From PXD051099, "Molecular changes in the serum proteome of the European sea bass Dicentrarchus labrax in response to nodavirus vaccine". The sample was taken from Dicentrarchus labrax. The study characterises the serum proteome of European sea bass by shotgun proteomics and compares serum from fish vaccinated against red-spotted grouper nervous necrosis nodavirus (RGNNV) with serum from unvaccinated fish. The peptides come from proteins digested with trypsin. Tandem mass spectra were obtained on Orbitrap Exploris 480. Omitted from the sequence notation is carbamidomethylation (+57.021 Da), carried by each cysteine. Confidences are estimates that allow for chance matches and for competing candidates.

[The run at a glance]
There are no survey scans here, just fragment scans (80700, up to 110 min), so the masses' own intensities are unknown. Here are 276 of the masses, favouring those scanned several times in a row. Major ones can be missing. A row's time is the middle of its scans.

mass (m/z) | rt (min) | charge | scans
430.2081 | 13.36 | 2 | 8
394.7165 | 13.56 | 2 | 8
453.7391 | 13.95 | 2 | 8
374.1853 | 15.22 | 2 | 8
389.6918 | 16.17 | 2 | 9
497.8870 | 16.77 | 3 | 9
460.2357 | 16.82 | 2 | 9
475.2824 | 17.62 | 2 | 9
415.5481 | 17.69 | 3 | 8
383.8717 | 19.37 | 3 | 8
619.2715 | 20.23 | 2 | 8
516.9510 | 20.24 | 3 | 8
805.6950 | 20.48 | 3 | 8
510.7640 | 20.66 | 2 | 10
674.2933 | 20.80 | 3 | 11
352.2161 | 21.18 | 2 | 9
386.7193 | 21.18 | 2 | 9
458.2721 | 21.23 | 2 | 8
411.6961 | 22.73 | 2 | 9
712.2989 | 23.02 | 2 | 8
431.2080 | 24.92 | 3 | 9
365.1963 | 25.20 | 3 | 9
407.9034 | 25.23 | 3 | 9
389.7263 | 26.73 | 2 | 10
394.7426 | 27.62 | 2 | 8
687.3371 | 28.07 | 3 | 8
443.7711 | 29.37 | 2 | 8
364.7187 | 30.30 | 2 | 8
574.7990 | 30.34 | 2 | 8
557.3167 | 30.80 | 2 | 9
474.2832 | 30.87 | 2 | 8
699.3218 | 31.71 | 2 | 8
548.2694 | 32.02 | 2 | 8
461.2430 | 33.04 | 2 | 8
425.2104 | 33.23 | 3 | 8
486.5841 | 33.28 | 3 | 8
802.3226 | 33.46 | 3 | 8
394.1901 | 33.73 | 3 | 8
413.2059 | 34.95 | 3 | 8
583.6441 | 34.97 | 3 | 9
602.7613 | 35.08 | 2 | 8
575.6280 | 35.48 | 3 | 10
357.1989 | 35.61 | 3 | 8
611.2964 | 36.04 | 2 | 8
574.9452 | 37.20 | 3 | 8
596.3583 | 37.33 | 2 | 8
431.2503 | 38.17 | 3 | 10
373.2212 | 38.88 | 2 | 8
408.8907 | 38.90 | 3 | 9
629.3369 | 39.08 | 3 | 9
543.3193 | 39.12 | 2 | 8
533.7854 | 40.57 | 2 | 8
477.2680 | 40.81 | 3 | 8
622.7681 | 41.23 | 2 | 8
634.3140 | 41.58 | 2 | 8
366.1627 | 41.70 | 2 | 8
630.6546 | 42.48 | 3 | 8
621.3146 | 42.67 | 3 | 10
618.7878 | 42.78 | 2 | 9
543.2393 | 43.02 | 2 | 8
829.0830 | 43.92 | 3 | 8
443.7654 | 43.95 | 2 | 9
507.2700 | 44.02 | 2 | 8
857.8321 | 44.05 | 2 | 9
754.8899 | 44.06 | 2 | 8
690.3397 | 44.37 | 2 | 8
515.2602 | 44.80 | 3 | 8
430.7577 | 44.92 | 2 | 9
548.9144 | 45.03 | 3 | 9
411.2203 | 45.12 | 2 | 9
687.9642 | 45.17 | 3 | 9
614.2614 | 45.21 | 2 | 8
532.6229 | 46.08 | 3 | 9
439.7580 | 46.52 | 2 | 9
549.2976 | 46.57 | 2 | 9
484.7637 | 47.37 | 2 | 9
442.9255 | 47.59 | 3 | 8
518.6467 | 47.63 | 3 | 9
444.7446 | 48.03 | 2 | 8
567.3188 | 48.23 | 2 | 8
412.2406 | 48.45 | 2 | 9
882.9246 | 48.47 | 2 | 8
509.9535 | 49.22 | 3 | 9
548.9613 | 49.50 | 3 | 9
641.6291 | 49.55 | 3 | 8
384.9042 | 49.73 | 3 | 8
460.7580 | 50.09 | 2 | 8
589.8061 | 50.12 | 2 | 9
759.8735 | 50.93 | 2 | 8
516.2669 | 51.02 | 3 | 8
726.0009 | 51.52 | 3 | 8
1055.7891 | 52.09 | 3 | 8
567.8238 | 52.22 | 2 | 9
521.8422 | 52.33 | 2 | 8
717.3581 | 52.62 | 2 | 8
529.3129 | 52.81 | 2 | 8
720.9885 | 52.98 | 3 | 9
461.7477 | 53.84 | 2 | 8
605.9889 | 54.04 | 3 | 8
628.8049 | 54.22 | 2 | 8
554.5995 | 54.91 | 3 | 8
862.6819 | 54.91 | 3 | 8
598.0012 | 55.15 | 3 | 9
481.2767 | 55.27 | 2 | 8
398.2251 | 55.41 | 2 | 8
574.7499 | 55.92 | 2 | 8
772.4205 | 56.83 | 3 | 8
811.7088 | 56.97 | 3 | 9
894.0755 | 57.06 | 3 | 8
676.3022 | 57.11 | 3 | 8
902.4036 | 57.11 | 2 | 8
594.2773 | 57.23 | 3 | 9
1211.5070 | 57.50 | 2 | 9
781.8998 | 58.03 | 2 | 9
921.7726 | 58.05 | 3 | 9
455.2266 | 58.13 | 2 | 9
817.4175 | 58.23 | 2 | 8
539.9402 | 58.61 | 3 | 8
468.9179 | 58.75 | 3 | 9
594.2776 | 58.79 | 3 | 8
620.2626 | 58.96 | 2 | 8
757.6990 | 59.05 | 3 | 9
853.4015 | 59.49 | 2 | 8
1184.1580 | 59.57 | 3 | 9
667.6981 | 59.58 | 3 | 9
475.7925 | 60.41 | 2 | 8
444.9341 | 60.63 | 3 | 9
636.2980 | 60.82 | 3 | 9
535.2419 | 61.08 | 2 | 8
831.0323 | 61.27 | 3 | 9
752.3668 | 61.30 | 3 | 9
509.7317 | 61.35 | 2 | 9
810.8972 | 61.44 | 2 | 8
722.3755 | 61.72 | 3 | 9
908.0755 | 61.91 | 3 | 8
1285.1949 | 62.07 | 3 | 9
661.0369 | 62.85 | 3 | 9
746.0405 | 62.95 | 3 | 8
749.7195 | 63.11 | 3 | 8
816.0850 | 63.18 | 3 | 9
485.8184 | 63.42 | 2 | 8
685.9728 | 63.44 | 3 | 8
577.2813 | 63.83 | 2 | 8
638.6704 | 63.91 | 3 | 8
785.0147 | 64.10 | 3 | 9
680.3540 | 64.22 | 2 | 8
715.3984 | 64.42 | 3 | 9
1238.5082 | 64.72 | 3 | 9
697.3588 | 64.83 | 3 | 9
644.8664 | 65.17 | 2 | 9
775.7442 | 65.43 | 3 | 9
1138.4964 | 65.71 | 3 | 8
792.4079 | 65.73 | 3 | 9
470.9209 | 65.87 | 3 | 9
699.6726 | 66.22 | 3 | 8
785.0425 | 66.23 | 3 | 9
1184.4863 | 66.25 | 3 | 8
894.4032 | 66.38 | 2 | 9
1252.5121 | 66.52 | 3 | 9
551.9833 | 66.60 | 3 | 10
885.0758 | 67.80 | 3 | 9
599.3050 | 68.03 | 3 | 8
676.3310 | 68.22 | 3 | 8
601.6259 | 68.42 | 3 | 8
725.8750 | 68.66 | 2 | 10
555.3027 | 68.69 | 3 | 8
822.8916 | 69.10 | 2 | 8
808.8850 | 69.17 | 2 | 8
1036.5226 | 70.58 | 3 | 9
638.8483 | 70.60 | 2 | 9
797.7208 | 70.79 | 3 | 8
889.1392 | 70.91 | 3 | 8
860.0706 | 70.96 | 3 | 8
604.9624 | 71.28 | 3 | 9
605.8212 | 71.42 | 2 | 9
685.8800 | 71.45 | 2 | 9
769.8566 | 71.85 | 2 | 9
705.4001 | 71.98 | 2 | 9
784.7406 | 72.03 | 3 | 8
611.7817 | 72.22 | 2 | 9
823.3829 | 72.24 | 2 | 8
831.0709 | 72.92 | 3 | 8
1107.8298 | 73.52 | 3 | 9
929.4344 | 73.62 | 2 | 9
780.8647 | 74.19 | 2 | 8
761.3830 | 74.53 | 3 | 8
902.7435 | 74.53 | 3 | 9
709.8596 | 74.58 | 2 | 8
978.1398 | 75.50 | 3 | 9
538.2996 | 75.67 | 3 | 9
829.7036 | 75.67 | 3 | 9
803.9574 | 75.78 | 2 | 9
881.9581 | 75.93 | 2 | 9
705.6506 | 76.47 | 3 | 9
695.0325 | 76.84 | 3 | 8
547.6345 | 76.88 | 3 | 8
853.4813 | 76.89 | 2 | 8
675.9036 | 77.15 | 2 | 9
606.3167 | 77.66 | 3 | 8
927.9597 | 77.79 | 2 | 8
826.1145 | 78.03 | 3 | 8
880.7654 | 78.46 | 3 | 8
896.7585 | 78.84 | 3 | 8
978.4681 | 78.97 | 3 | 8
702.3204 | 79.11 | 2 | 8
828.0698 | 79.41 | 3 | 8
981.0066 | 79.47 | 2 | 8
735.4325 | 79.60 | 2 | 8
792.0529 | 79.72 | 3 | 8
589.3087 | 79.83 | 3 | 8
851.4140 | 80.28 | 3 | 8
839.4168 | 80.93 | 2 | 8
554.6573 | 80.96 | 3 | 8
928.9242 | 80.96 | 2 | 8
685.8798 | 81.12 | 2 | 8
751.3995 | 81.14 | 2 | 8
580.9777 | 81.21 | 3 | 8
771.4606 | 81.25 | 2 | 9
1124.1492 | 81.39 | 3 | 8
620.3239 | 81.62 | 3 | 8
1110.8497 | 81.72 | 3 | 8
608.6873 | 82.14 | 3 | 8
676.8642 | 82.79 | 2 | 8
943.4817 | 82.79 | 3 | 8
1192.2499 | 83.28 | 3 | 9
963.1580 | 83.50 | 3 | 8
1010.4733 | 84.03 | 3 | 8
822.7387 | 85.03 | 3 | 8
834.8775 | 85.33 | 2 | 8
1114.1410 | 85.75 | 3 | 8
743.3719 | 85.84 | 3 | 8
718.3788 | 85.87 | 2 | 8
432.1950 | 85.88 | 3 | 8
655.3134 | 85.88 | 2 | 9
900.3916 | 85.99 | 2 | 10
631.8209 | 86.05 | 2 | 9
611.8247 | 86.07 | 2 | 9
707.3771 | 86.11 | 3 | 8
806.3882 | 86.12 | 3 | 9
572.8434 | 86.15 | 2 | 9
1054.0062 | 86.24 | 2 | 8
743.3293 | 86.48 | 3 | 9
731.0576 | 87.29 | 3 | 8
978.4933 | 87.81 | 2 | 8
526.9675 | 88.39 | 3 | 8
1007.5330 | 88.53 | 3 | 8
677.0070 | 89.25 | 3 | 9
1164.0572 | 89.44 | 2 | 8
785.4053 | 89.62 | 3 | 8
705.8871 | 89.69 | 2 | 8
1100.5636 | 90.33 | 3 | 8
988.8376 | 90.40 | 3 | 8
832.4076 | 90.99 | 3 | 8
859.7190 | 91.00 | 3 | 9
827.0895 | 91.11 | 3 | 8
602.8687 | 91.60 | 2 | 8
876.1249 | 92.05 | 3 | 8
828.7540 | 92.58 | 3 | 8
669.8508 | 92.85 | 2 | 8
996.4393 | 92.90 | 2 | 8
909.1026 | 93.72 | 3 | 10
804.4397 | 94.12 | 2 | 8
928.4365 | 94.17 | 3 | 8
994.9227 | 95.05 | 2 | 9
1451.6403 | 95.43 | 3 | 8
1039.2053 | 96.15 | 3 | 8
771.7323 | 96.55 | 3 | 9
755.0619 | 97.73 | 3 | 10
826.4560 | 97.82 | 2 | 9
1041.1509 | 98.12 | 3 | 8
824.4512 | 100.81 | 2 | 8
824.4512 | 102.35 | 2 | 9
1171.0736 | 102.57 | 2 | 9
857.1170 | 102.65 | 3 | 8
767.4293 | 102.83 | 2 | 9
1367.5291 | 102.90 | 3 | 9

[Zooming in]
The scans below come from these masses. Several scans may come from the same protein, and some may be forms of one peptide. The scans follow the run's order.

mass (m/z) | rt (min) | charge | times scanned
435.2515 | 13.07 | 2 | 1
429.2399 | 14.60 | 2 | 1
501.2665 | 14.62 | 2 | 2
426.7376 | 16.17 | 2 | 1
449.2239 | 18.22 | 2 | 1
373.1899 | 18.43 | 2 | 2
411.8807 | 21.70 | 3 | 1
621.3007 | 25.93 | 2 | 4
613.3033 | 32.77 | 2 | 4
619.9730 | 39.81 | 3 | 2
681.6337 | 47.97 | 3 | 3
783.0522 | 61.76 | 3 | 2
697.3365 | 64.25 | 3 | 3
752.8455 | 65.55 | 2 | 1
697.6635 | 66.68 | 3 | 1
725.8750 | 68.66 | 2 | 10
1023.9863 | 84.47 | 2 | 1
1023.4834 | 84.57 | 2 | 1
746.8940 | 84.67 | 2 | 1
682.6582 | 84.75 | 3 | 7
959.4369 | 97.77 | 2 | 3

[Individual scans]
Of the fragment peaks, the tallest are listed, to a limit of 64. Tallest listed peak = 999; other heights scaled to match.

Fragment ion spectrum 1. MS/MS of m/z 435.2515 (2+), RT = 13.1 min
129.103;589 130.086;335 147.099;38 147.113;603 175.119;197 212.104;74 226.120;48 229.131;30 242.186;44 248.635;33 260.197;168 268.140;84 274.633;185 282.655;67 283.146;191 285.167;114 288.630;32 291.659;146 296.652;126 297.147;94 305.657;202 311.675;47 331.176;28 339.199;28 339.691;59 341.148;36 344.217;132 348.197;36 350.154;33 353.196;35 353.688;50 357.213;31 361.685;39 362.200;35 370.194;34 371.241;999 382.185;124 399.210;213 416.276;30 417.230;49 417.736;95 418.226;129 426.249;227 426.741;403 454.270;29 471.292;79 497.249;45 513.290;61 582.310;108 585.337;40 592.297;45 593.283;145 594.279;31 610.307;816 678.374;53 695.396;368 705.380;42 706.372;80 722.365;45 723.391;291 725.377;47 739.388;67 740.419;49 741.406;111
Best hit: QRNPNLK, 99%
From: chitinase (A0A8C4EXT0)
Explained peaks: 129.103 (y1-H2O), 130.086 (y1-NH3), 147.113 (y1), 212.104 (NP internal), 242.186 (y2-H2O), 248.635 (b4²⁺), 260.197 (y2), 268.140 (b2-NH3), 285.167 (b2), 296.652 (b5-H2O²⁺), 297.147 (b5-NH3²⁺), 305.657 (b5²⁺), 353.196 (b6-H2O²⁺), 353.688 (b6-NH3²⁺), 357.213 (y3-NH3), 362.200 (b6²⁺), 382.185 (b3-NH3), 399.210 (b3), 426.249 (precursor-H2O²⁺), 426.741 (precursor-NH3²⁺), 454.270 (y4-NH3), 471.292 (y4), 582.310 (a5), 585.337 (y5), 592.297 (b5-H2O), 593.283 (b5-NH3), 610.307 (b5), 695.396 (a6), 705.380 (b6-H2O), 723.391 (b6)

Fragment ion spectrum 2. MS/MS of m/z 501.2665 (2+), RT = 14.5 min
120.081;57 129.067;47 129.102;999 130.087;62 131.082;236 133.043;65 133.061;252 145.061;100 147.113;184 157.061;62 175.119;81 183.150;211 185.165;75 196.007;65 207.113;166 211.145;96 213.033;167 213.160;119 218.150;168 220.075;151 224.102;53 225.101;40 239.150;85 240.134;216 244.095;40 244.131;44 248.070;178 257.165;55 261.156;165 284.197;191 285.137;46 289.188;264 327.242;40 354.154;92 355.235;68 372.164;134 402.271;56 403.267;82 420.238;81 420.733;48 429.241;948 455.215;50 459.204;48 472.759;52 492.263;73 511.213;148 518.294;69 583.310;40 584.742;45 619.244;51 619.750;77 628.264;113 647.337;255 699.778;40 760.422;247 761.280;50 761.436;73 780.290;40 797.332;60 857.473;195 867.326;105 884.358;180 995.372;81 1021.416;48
Best hit: GSPLEDKQK, 99%
From: chitinase (A0A8C4EXT0)
Explained peaks: 129.102 (y1-H2O), 130.087 (y1-NH3), 145.061 (b2), 147.113 (y1), 224.102 (b3-H2O), 403.267 (y3), 420.238 (y7-H2O²⁺), 429.241 (y7²⁺), 455.215 (PLED internal), 472.759 (y8²⁺), 492.263 (precursor-H2O²⁺), 518.294 (y4), 583.310 (PLEDK internal), 647.337 (y5), 760.422 (y6), 857.473 (y7)

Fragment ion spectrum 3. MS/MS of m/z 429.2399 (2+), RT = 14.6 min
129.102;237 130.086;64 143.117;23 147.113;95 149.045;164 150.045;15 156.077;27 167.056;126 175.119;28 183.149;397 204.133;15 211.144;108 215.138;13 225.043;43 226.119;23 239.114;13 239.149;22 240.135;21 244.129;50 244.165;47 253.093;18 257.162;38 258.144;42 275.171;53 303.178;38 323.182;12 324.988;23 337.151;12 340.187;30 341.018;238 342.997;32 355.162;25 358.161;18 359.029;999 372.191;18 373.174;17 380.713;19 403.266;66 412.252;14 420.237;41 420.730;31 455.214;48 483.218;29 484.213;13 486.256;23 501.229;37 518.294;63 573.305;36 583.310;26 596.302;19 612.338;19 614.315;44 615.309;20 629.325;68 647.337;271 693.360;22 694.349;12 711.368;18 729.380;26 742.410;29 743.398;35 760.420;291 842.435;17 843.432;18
Compared with scan 2, this peptide measures about 144.05 Da lighter. Shared peaks include that scan's y1, y3, y4, y5 and y6.
Best hit: PLEDKQK, 99%
From: chitinase (A0A8C4EXT0)
Explained peaks: 129.102 (y1-H2O), 130.086 (y1-NH3), 147.113 (y1), 183.149 (a2), 211.144 (b2), 244.129 (DK internal), 257.162 (y2-H2O), 258.144 (y2-NH3), 275.171 (y2), 340.187 (b3), 355.162 (EDK-H2O internal), 358.161 (LED internal), 372.191 (DKQ internal), 373.174 (EDK internal), 380.713 (y6²⁺), 403.266 (y3), 420.237 (precursor-H2O²⁺), 420.730 (precursor-NH3²⁺), 455.214 (b4), 486.256 (LEDK internal), 501.229 (EDKQ internal), 518.294 (y4), 583.310 (b5), 629.325 (y5-H2O), 647.337 (y5), 693.360 (b6-H2O), 711.368 (b6), 742.410 (y6-H2O), 743.398 (y6-NH3), 760.420 (y6)

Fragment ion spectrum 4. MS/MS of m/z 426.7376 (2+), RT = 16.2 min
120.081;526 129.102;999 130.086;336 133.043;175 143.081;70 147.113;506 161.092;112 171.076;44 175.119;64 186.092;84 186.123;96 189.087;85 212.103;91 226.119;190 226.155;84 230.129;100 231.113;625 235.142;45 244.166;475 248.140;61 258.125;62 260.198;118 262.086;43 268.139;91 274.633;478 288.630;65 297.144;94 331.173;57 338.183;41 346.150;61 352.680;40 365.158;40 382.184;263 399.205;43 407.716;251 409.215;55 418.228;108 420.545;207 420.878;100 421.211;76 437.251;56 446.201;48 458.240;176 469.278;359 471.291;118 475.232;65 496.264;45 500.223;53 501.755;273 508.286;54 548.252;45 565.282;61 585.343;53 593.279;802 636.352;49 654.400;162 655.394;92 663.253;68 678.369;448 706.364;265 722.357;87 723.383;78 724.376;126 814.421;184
Compared with scan 1, this peptide measures about 17.03 Da lighter. The peaks in common include scan 1's y1, y2, y4 and y5. Moved by the same mass, divided by the ion's charge: that scan's b2 to 268.139, b3 to 382.184, b5 to 593.279, b5²⁺ to 297.144, b6 to 706.364.
Best hit: (pyro)-QRNPNLK, 90%
From: chitinase (A0A8C4EXT0)
Explained peaks: 129.102 (y1-H2O), 130.086 (y1-NH3), 147.113 (y1), 231.113 (b4-H2O²⁺), 260.198 (y2), 268.139 (b2), 288.630 (b5-NH3²⁺), 297.144 (b5²⁺), 365.158 (b3-NH3), 382.184 (b3), 418.228 (precursor-NH3²⁺), 471.291 (y4), 565.282 (a5), 585.343 (y5), 593.279 (b5), 678.369 (a6), 706.364 (b6)

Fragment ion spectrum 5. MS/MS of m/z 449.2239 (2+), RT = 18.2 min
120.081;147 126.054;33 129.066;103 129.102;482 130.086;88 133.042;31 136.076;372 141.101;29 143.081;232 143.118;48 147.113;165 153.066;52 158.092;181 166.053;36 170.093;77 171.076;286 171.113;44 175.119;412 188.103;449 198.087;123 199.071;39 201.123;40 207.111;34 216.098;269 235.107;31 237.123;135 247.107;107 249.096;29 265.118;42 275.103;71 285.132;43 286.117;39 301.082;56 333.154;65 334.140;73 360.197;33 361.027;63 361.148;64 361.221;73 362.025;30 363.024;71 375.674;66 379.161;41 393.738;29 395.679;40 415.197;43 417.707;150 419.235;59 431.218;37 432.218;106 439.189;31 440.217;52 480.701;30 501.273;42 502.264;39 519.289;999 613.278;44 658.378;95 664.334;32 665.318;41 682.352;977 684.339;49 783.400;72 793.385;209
Best hit: NTYASSVR, 99%
From: Ig-like domain-containing protein (A0A8P4K7P1)
Explained peaks: 136.076 (immonium Y), 158.092 (y1-NH3), 175.119 (y1), 188.103 (a2), 198.087 (b2-H2O), 199.071 (b2-NH3), 207.111 (YA-CO internal), 216.098 (b2), 235.107 (YA internal), 237.123 (TY-CO internal), 247.107 (TY-H2O internal), 265.118 (TY internal), 361.148 (b3-H2O), 361.221 (y3), 379.161 (b3), 440.217 (precursor-H2O²⁺), 501.273 (y5-H2O), 502.264 (y5-NH3), 519.289 (y5), 682.352 (y6), 783.400 (y7)

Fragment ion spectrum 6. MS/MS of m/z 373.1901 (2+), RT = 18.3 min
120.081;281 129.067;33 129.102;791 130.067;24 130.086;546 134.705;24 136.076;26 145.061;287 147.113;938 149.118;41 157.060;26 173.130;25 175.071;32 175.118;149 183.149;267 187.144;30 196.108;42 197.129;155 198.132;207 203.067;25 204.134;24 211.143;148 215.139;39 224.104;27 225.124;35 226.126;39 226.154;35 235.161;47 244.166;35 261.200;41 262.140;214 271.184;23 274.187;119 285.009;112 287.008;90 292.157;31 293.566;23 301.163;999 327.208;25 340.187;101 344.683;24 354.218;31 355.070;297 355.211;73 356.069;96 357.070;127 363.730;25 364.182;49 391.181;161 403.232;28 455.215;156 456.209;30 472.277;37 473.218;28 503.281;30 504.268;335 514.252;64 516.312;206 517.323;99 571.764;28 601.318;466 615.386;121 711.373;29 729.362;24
Compared with scan 2, this peptide measures about 256.15 Da lighter. Shared peaks include that scan's b2 and y1. Moved by the same mass, divided by the ion's charge: that scan's y4 to 262.140 (y2 here), y5 to 391.181 (y3 here), y6 to 504.268 (y4 here), y7 to 601.318 (y5 here), y7²⁺ to 301.163 (y5²⁺ here).
Best hit: GSPLEDK, 95%
From: chitinase (A0A8C4EXT0)
Explained peaks: 129.102 (y1-H2O), 130.086 (y1-NH3), 145.061 (b2), 147.113 (y1), 183.149 (PL-CO internal), 211.143 (PL internal), 224.104 (b3-H2O), 262.140 (y2), 292.157 (y5-H2O²⁺), 301.163 (y5²⁺), 340.187 (PLE internal), 344.683 (y6²⁺), 364.182 (precursor-H2O²⁺), 391.181 (y3), 455.215 (PLED internal), 504.268 (y4), 601.318 (y5)

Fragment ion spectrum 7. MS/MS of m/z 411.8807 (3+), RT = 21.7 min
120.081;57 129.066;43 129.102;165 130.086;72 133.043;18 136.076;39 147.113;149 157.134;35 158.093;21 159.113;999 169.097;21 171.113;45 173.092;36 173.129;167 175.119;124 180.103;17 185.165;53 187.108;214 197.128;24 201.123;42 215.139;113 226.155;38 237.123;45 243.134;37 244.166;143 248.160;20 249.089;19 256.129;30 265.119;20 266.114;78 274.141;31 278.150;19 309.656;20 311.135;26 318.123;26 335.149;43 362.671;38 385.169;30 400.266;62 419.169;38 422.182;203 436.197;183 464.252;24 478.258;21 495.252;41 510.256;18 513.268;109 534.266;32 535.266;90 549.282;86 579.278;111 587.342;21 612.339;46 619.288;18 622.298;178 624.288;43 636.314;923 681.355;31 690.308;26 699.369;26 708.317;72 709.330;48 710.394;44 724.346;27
Best hit: KPGETVSLSCR, 99%
From: Ig-like domain-containing protein (A0A8P4K7P1)
Explained peaks: 133.043 (immonium C(cam)), 158.093 (y1-NH3), 175.119 (y1), 226.155 (b2), 318.123 (y2-NH3), 335.149 (y2), 422.182 (y3), 495.252 (b5-H2O), 513.268 (b5), 535.266 (y4), 612.339 (b6), 622.298 (y5), 681.355 (b7-H2O), 699.369 (b7)

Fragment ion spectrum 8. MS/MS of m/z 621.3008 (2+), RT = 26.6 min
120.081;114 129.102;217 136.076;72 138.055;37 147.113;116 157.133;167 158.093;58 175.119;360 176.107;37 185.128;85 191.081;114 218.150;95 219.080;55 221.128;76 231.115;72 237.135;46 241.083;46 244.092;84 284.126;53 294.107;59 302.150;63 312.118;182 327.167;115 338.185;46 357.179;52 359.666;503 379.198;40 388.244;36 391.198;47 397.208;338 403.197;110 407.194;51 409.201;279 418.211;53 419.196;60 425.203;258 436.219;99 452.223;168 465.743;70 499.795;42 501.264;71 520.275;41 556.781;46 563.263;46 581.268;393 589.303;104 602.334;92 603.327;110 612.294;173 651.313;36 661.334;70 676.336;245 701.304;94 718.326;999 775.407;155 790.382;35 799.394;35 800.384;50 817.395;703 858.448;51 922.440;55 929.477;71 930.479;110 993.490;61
Best hit: FTAM(ox)VSTQANR, 99%
From: chitinase (A0A8C4EXT0)
Explained peaks: 120.081 (immonium F), 158.093 (y1-NH3), 175.119 (y1), 221.128 (a2), 231.115 (b2-H2O), 302.150 (b3-H2O), 379.198 (y7-H2O²⁺), 403.197 (b4-CH4SO), 589.303 (y5), 612.294 (precursor-H2O²⁺), 676.336 (y6), 775.407 (y7), 858.448 (y8-CH4SO), 922.440 (y8), 929.477 (y9-CH4SO)

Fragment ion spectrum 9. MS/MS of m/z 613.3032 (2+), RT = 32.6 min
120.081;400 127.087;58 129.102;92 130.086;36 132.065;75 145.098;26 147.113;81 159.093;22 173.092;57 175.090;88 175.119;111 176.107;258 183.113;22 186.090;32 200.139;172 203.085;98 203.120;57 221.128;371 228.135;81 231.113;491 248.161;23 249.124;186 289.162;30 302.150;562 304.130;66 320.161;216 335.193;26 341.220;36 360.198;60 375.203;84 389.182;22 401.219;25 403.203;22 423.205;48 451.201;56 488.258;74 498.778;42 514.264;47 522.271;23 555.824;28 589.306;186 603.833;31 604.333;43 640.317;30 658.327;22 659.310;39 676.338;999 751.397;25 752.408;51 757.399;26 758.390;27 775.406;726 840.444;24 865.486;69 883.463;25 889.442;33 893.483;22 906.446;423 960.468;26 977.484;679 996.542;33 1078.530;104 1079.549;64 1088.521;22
Against scan 8, the neutral mass is about 16.00 Da lighter. Recurring here: that scan's y1, y5, y6 and y7. Shifted by that mass: scan 8's y8 to 906.446.
Best hit: FTAMVSTQANR, 99%
From: chitinase (A0A8C4EXT0)
Explained peaks: 120.081 (immonium F), 145.098 (TA-CO internal), 173.092 (TA internal), 175.090 (AM-CO internal), 175.119 (y1), 203.085 (AM internal), 221.128 (a2), 231.113 (b2-H2O), 249.124 (b2), 289.162 (y2), 302.150 (b3-H2O), 304.130 (TAM internal), 320.161 (b3), 360.198 (y3), 403.203 (TAMV internal), 423.205 (a4), 451.201 (b4), 488.258 (y4), 589.306 (y5), 658.327 (y6-H2O), 659.310 (y6-NH3), 676.338 (y6), 757.399 (y7-H2O), 775.406 (y7), 906.446 (y8), 977.484 (y9), 1078.530 (y10)

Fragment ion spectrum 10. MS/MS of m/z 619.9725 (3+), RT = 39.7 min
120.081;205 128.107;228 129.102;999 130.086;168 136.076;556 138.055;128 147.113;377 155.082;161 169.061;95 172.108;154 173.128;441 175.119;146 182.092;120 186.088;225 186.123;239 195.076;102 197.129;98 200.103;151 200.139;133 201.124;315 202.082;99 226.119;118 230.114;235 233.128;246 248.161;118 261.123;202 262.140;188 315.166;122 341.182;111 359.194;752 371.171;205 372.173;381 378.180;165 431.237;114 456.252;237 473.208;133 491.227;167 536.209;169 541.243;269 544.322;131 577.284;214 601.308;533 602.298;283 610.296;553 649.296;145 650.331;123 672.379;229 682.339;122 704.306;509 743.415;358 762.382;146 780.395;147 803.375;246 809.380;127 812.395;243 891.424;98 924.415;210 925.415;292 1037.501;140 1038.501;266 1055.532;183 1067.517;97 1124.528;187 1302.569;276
Best hit: LSNLKPEDSAVYYCAK, 99%
From: Ig-like domain-containing protein (A0A8P4K7P1)
Explained peaks: 129.102 (y1-H2O), 130.086 (y1-NH3), 136.076 (immonium Y), 147.113 (y1), 173.128 (a2), 200.139 (y2-H2O), 201.124 (b2), 315.166 (b3), 378.180 (y3), 541.243 (y4), 650.331 (b12-H2O²⁺), 704.306 (y5), 803.375 (y6), 1038.501 (b10-NH3), 1055.532 (b10), 1302.569 (y11)

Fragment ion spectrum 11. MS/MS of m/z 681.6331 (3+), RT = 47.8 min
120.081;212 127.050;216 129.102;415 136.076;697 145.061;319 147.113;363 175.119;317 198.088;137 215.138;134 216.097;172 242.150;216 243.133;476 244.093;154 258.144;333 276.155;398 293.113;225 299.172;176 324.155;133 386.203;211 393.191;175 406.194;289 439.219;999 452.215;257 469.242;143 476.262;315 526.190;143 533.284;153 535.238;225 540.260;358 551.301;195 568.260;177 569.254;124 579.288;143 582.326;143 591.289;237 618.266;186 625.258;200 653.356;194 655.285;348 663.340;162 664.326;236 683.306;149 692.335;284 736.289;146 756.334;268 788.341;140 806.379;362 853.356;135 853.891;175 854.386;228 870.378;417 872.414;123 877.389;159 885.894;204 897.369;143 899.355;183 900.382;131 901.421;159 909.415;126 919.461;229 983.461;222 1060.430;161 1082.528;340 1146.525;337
Best hit: GSQDTGDHVYLNTDFAM(ox)R, 99%
From: chitinase (A0A8C4EXT0)
Explained peaks: 120.081 (immonium F), 127.050 (b2-H2O), 136.076 (immonium Y), 145.061 (b2), 175.119 (y1), 393.191 (y3), 476.262 (y4-CH4SO), 540.260 (y4), 591.289 (y5-CH4SO), 655.285 (y5), 692.335 (y6-CH4SO), 756.334 (y6), 806.379 (y7-CH4SO), 853.356 (y7-NH3), 853.891 (y15-CH4SO²⁺), 854.386 (y15-CH4SO²⁺ 13C), 870.378 (y7), 885.894 (y15²⁺), 897.369 (b9), 919.461 (y8-CH4SO), 983.461 (y8), 1060.430 (b10), 1082.528 (y9-CH4SO), 1146.525 (y9)

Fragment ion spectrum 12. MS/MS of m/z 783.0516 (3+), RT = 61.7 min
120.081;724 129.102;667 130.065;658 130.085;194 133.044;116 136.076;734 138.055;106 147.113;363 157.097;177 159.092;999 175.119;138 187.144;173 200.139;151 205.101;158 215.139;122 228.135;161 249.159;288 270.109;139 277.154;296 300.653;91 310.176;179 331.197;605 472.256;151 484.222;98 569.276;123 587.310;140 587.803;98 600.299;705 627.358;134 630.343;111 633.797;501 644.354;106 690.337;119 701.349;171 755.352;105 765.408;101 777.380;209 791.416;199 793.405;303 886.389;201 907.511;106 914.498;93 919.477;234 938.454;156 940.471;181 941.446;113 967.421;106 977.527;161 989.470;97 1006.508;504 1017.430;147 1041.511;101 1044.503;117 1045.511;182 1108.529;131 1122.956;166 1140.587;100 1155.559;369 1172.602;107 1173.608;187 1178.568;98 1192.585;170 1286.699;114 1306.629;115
Best hit: TRLVCYFTNWSQYRPGNGK, 99%
From: chitinase (A0A8C4EXT0)
Explained peaks: 120.081 (immonium F), 129.102 (y1-H2O), 130.085 (y1-NH3), 133.044 (immonium C(cam)), 136.076 (immonium Y), 147.113 (y1), 159.092 (immonium W), 472.256 (y5), 569.276 (b9-H2O²⁺), 630.343 (b5), 765.408 (a6), 777.380 (precursor-NH3³⁺), 791.416 (y7), 793.405 (b6), 919.477 (y8), 938.454 (b14²⁺), 940.471 (b7), 989.470 (y9-NH3), 1006.508 (y9), 1041.511 (b8), 1045.511 (y17²⁺), 1155.559 (b9), 1192.585 (y10), 1306.629 (y11)

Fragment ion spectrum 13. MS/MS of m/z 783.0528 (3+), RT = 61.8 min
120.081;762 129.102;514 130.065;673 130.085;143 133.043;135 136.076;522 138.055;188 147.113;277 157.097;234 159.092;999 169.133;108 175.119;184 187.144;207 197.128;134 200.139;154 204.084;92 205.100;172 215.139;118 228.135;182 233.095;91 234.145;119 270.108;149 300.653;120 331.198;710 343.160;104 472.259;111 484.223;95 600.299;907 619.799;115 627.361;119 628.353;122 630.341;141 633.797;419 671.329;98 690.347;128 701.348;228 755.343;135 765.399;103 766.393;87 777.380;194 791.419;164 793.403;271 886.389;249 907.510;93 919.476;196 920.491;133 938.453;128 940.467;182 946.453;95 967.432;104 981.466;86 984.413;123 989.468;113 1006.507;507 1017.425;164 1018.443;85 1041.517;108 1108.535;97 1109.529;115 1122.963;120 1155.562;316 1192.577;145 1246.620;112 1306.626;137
Same precursor as scan 12 and at about the same time. The peaks in common include that scan's b14²⁺, y1, y5, y7, y8, y9, y10 and y11.
Best hit: TRLVCYFTNWSQYRPGNGK, 98%
From: chitinase (A0A8C4EXT0)
Explained peaks: 120.081 (immonium F), 129.102 (y1-H2O), 130.085 (y1-NH3), 133.043 (immonium C(cam)), 136.076 (immonium Y), 147.113 (y1), 159.092 (immonium W), 472.259 (y5), 628.353 (y6), 630.341 (b5), 671.329 (b10²⁺), 777.380 (precursor-NH3³⁺), 791.419 (y7), 793.403 (b6), 919.476 (y8), 938.453 (b14²⁺), 940.467 (b7), 989.468 (y9-NH3), 1006.507 (y9), 1041.517 (b8), 1155.562 (b9), 1192.577 (y10), 1306.626 (y11)

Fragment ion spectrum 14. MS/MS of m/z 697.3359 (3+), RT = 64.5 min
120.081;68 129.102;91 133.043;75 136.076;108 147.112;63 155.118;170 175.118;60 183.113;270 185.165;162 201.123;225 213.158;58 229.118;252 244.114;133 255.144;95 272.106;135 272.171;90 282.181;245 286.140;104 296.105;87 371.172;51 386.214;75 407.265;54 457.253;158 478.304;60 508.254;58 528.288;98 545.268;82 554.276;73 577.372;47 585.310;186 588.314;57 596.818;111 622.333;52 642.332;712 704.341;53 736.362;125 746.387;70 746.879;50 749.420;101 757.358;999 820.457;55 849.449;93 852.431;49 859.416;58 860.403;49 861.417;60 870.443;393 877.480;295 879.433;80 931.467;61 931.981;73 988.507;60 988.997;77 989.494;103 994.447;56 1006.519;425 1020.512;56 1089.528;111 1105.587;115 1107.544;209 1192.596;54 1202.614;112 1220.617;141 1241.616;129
Against scan 12, the neutral mass is about 257.15 Da lighter. Shared peaks include that scan's y1, y9 and y10.
Best hit: LVCYFTNWSQYRPGNGK, 90%
From: chitinase (A0A8C4EXT0)
Explained peaks: 120.081 (immonium F), 129.102 (y1-H2O), 133.043 (immonium C(cam)), 136.076 (immonium Y), 147.112 (y1), 185.165 (a2), 213.158 (b2), 704.341 (y12²⁺), 859.416 (y14²⁺), 988.507 (y9-H2O), 989.494 (y9-NH3), 1006.519 (y9), 1192.596 (y10)

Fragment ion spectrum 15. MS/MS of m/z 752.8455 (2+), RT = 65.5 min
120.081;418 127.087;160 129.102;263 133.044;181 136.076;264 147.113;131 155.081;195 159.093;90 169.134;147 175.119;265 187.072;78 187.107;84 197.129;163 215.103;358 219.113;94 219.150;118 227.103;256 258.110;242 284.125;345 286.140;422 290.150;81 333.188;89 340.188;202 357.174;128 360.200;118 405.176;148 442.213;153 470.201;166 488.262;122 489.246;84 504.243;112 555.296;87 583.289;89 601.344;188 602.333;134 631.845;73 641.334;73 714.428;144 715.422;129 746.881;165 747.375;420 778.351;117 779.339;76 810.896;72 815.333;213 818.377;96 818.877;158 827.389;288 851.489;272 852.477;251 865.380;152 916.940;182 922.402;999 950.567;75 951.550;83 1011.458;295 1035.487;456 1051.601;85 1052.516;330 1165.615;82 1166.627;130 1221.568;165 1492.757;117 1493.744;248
Best hit: GPEWIGSGWSDASR, 99%
From: a variant or close relative of Ig-like domain-containing protein (A0A8P4K7P1)
Explained peaks: 127.087 (a2), 155.081 (b2), 159.093 (immonium W), 175.119 (y1), 284.125 (b3), 333.188 (y3), 470.201 (b4), 555.296 (a5), 583.289 (b5), 778.351 (y7), 865.380 (y8), 922.402 (y9), 1035.487 (y10), 1221.568 (y11)

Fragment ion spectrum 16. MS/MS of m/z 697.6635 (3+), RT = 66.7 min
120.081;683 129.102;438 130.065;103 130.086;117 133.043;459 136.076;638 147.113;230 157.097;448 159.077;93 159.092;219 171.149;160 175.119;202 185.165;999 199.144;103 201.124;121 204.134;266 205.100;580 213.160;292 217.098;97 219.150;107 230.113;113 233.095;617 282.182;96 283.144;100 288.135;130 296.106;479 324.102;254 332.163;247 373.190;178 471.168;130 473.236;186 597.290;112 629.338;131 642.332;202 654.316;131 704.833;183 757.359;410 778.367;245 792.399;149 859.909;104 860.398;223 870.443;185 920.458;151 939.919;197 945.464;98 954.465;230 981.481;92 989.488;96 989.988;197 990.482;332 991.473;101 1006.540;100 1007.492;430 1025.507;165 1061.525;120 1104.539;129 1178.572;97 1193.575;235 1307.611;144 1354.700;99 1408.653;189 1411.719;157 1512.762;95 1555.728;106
Against scan 14, the neutral mass is about 0.98 Da heavier. Shared peaks include that scan's b2 and y1. Shifted by that mass, divided by the ion's charge: that scan's y9 to 1007.492, y10 to 1193.575, y12²⁺ to 704.833.
Best hit: LVCYFTNWSQYRPGN(deam)GK, 95%
From: chitinase (A0A8C4EXT0)
Explained peaks: 120.081 (immonium F), 129.102 (y1-H2O), 130.086 (y1-NH3), 133.043 (immonium C(cam)), 136.076 (immonium Y), 147.113 (y1), 159.092 (immonium W), 185.165 (a2), 204.134 (y2), 213.160 (b2), 296.106 (CY-CO internal), 324.102 (CY internal), 373.190 (b3), 471.168 (CYF internal), 473.236 (y5), 597.290 (y10²⁺), 629.338 (y6), 654.316 (y11²⁺), 704.833 (y12²⁺), 778.367 (y13²⁺), 792.399 (y7), 920.458 (y8), 939.919 (y15²⁺), 989.488 (y9-H2O), 1007.492 (y9), 1193.575 (y10), 1307.611 (y11), 1408.653 (y12), 1555.728 (y13)

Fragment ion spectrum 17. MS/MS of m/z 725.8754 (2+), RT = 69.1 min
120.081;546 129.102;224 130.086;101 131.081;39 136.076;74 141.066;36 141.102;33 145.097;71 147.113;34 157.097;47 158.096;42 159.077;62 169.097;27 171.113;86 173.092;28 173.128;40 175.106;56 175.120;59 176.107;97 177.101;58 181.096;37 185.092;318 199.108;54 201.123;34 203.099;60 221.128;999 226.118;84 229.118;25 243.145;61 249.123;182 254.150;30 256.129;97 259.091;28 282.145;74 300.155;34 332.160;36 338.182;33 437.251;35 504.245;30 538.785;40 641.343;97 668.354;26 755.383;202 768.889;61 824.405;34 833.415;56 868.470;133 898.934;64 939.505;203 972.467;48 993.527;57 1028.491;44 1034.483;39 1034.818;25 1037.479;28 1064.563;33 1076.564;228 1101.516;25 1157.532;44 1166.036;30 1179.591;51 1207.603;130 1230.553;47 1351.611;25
Best hit: GTIDAGYEIAEIAK, 90%
From: chitinase (A0A8C4EXT0)
Explained peaks: 129.102 (y1-H2O), 130.086 (y1-NH3), 131.081 (a2), 136.076 (immonium Y), 141.066 (b2-H2O), 147.113 (y1), 159.077 (b2), 201.123 (y2-NH3), 254.150 (b3-H2O), 993.527 (y9), 1064.563 (y10), 1179.591 (y11)

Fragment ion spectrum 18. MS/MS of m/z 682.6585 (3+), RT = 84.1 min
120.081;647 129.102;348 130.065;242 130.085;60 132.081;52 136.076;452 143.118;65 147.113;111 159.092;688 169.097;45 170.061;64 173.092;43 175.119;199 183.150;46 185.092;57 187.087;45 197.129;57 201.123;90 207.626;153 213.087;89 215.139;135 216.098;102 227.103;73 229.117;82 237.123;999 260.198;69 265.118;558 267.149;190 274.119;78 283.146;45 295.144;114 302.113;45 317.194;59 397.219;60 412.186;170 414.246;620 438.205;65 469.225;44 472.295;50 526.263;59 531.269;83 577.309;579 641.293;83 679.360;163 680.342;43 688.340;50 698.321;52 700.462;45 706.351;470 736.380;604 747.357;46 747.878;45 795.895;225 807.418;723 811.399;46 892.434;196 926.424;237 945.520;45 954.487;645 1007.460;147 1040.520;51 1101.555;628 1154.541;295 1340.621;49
Best hit: KYSFDGLDLDWEYPAAR, 99%
From: chitinase (A0A8C4EXT0)
Explained peaks: 120.081 (immonium F), 136.076 (immonium Y), 159.092 (immonium W), 169.097 (PA internal), 175.119 (y1), 201.123 (LD-CO internal), 207.626 (y4²⁺), 229.117 (LD internal), 274.119 (DW-CO internal), 302.113 (DW internal), 317.194 (y3), 397.219 (y4-NH3), 414.246 (y4), 438.205 (y7-NH3²⁺), 526.263 (b4), 577.309 (y5), 641.293 (b5), 688.340 (y6-H2O), 698.321 (b6), 706.351 (y6), 811.399 (b7), 892.434 (y7), 926.424 (b8), 1007.460 (y8), 1154.541 (b10), 1340.621 (b11)
Probably co-isolated: TYFFAGPIYMR, charge 2, m/z 683.34; its peaks: 265.118 (b2), 412.186 (b3), 469.225 (y3), 679.360 (y5), 736.380 (y6), 807.418 (y7), 954.487 (y8), 1101.555 (y9)

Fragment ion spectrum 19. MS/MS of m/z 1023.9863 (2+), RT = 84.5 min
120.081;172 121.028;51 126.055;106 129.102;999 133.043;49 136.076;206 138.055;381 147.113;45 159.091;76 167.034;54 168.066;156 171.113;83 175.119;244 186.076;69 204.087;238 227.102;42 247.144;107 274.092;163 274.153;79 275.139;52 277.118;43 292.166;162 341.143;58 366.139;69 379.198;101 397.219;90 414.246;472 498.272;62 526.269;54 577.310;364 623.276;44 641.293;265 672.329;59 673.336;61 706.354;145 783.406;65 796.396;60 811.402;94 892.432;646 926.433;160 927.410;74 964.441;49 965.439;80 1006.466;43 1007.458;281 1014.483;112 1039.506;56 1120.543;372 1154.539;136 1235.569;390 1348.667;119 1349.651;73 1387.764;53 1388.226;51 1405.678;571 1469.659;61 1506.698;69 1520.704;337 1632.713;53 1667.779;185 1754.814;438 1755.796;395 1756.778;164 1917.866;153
Best hit: KYSFDGLDLDWEYPAAR selected as M+1, 99%
From: chitinase (A0A8C4EXT0)
Explained peaks: 120.081 (immonium F), 136.076 (immonium Y), 159.091 (immonium W), 171.113 (GL internal), 175.119 (y1), 274.153 (b2-H2O), 275.139 (b2-NH3), 292.166 (b2), 379.198 (b3), 397.219 (y4-NH3), 414.246 (y4), 498.272 (a4), 526.269 (b4), 577.310 (y5), 641.293 (b5), 706.354 (y6), 783.406 (a7), 811.402 (b7), 892.432 (y7), 926.433 (b8), 1007.458 (y8), 1014.483 (precursor-H2O²⁺), 1039.506 (b9), 1120.543 (y9), 1154.539 (b10), 1235.569 (y10), 1348.667 (y11), 1405.678 (y12), 1469.659 (b12), 1520.704 (y13), 1632.713 (b13), 1667.779 (y14), 1754.814 (y15), 1917.866 (y16)

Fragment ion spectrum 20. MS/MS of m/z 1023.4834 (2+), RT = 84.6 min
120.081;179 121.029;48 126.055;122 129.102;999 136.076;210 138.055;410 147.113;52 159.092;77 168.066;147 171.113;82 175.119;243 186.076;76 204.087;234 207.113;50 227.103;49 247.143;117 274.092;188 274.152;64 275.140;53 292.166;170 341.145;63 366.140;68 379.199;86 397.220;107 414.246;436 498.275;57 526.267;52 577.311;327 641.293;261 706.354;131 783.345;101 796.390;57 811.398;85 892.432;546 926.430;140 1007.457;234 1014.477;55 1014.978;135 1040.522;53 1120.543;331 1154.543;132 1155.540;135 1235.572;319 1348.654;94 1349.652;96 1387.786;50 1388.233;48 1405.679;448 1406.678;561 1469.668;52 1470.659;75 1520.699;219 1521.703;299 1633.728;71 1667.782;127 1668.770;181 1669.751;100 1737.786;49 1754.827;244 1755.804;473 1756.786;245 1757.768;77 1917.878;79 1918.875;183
The same neutral mass as scan 18, in a different charge state and at about the same time. The peaks in common include that scan's b8, b10, y1, y4, y5, y6, y7 and y8.
Best hit: KYSFDGLDLDWEYPAAR, 99%
From: chitinase (A0A8C4EXT0)
Explained peaks: 120.081 (immonium F), 136.076 (immonium Y), 159.092 (immonium W), 171.113 (GL internal), 175.119 (y1), 274.152 (b2-H2O), 275.140 (b2-NH3), 292.166 (b2), 379.199 (b3), 397.220 (y4-NH3), 414.246 (y4), 498.275 (a4), 526.267 (b4), 577.311 (y5), 641.293 (b5), 706.354 (y6), 811.398 (b7), 892.432 (y7), 926.430 (b8), 1007.457 (y8), 1014.477 (precursor-H2O²⁺), 1014.978 (precursor-NH3²⁺), 1120.543 (y9), 1154.543 (b10), 1155.540 (b10 13C), 1235.572 (y10), 1348.654 (y11), 1349.652 (y11 13C), 1405.679 (y12), 1406.678 (y12 13C), 1469.668 (b12), 1470.659 (b12 13C), 1520.699 (y13), 1521.703 (y13 13C), 1667.782 (y14), 1737.786 (y15-NH3), 1917.878 (y16)

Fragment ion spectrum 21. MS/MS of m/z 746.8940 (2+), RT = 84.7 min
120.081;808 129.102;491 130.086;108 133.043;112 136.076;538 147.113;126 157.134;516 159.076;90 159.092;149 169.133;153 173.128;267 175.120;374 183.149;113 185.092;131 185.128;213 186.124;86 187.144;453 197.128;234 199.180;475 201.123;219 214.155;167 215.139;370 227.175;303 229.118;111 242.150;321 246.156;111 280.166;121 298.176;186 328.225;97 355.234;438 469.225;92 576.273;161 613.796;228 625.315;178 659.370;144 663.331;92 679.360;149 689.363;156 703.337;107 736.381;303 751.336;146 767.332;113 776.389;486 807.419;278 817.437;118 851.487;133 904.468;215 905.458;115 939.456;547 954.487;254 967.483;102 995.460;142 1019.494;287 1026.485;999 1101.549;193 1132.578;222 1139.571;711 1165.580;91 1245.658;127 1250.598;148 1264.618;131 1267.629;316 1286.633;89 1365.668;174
Best hit: TLLAVGGWNFGTQ(deam)K, 20% / TLLAVGGWN(deam)FGTQK, 15% / something else, 65%
Positional isomers that this scan does not fully resolve.
From: chitinase (A0A8C4EXT0), if the peptide is right
Explained peaks for the first candidate: 120.081 (immonium F), 129.102 (y1-H2O), 130.086 (y1-NH3), 147.113 (y1), 159.092 (immonium W), 187.144 (a2), 197.128 (b2-H2O), 215.139 (b2), 328.225 (b3), 995.460 (y9), 1165.580 (y11)

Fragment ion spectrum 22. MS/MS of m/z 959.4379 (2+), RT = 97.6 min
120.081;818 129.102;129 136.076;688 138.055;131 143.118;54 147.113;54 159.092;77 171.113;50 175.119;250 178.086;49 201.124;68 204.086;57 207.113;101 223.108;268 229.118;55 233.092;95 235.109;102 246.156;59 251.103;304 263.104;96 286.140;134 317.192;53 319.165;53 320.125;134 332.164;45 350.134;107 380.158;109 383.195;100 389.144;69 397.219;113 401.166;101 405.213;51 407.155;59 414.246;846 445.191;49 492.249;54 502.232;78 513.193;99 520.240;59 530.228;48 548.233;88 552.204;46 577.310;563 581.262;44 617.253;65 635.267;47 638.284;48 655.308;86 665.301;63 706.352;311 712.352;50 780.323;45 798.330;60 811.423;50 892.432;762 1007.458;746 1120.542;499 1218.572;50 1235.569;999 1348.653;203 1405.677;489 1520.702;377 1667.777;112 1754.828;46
Against scan 20, the neutral mass is about 128.09 Da lighter. Recurring here: that scan's y7, y8, y9, y10, y11, y12, y13 and y14. Moved by the same mass: scan 20's b3 to 251.103 (b2 here), b5 to 513.193 (b4 here), b8 to 798.330 (b7 here).
Best hit: YSFDGLDLDWEYPAAR, 99%
From: chitinase (A0A8C4EXT0)
Explained peaks: 120.081 (immonium F), 136.076 (immonium Y), 143.118 (GL-CO internal), 159.092 (immonium W), 171.113 (GL internal), 175.119 (y1), 201.124 (LD-CO internal), 207.113 (SF-CO internal), 223.108 (a2), 229.118 (LD internal), 233.092 (b2-H2O), 235.109 (SF internal), 246.156 (y2), 251.103 (b2), 263.104 (FD internal), 286.140 (DGL internal), 317.192 (y3), 320.125 (FDG internal), 350.134 (SFD internal), 380.158 (b3-H2O), 397.219 (y4-NH3), 401.166 (DGLD internal), 407.155 (SFDG internal), 414.246 (y4), 513.193 (b4), 530.228 (DLDW internal), 552.204 (b5-H2O), 577.310 (y5), 706.352 (y6), 780.323 (b7-H2O), 798.330 (b7), 892.432 (y7), 1007.458 (y8), 1120.542 (y9), 1235.569 (y10), 1348.653 (y11), 1405.677 (y12), 1520.702 (y13), 1667.777 (y14)

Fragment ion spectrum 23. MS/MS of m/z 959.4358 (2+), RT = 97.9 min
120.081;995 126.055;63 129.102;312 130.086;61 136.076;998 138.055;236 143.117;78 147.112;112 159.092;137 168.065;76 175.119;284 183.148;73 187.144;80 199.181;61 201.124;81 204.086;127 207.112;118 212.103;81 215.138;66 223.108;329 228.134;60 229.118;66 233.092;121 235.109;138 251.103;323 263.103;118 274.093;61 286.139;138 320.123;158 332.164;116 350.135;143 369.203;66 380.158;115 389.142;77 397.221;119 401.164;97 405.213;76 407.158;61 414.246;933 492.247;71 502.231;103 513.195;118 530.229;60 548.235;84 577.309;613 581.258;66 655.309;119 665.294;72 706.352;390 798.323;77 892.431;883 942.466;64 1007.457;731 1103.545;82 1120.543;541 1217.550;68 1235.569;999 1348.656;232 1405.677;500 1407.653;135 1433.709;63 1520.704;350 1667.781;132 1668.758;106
The same precursor as scan 22 and at about the same time. The peaks in common include scan 22's y7, y8, y9, y10, y11, y12, y13 and y14.
Best hit: YSFDGLDLDWEYPAAR, 99%
From: chitinase (A0A8C4EXT0)
Explained peaks: 120.081 (immonium F), 136.076 (immonium Y), 159.092 (immonium W), 175.119 (y1), 201.124 (LD-CO internal), 207.112 (SF-CO internal), 223.108 (a2), 229.118 (LD internal), 233.092 (b2-H2O), 235.109 (SF internal), 251.103 (b2), 263.103 (FD internal), 286.139 (DGL internal), 320.123 (FDG internal), 350.135 (SFD internal), 380.158 (b3-H2O), 397.221 (y4-NH3), 401.164 (DGLD internal), 407.158 (SFDG internal), 414.246 (y4), 513.195 (b4), 577.309 (y5), 665.294 (b6-H2O), 706.352 (y6), 798.323 (b7), 892.431 (y7), 1007.457 (y8), 1120.543 (y9), 1217.550 (y10-H2O), 1235.569 (y10), 1348.656 (y11), 1405.677 (y12), 1520.704 (y13), 1667.781 (y14)

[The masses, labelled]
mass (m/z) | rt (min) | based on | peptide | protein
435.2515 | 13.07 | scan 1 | QRNPNLK | chitinase (A0A8C4EXT0)
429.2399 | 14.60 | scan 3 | PLEDKQK | chitinase (A0A8C4EXT0)
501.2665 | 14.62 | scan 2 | GSPLEDKQK | chitinase (A0A8C4EXT0)
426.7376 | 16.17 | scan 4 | (pyro)-QRNPNLK | chitinase (A0A8C4EXT0)
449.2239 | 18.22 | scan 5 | NTYASSVR | Ig-like domain-containing protein (A0A8P4K7P1)
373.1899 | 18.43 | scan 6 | GSPLEDK | chitinase (A0A8C4EXT0)
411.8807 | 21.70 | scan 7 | KPGETVSLSCR | Ig-like domain-containing protein (A0A8P4K7P1)
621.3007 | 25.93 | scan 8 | FTAM(ox)VSTQANR | chitinase (A0A8C4EXT0)
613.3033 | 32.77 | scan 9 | FTAMVSTQANR | chitinase (A0A8C4EXT0)
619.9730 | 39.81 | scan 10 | LSNLKPEDSAVYYCAK | Ig-like domain-containing protein (A0A8P4K7P1)
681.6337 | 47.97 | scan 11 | GSQDTGDHVYLNTDFAM(ox)R | chitinase (A0A8C4EXT0)
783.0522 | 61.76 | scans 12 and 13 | TRLVCYFTNWSQYRPGNGK | chitinase (A0A8C4EXT0)
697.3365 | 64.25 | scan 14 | LVCYFTNWSQYRPGNGK | chitinase (A0A8C4EXT0)
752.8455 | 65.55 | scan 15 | GPEWIGSGWSDASR | a variant or close relative of Ig-like domain-containing protein (A0A8P4K7P1)
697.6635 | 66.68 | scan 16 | LVCYFTNWSQYRPGN(deam)GK | chitinase (A0A8C4EXT0)
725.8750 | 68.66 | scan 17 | GTIDAGYEIAEIAK | chitinase (A0A8C4EXT0)
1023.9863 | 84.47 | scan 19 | KYSFDGLDLDWEYPAAR selected as M+1 | chitinase (A0A8C4EXT0)
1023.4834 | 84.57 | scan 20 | KYSFDGLDLDWEYPAAR | chitinase (A0A8C4EXT0)
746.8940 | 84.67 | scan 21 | TLLAVGGWNFGTQ(deam)K (only a guess) | chitinase (A0A8C4EXT0), if the peptide is right
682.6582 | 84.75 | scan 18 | KYSFDGLDLDWEYPAAR | chitinase (A0A8C4EXT0)
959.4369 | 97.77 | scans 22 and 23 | YSFDGLDLDWEYPAAR | chitinase (A0A8C4EXT0)

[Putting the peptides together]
- Scans 1, 2, 3, 4, 6, 8, 9, 11, 12, 13, 14, 16, 17, 18, 19, 20, 22 and 23: 11 peptides of chitinase (A0A8C4EXT0). These scans cover residues 21-39, 85-91, 106-116, 129-154, 189-202 and 231-248 of its 480 residues. Scan 21 may belong here too.
- Scans 5, 7, 10 and 15: 4 peptides of Ig-like domain-containing protein (A0A8P4K7P1) or of its close relatives.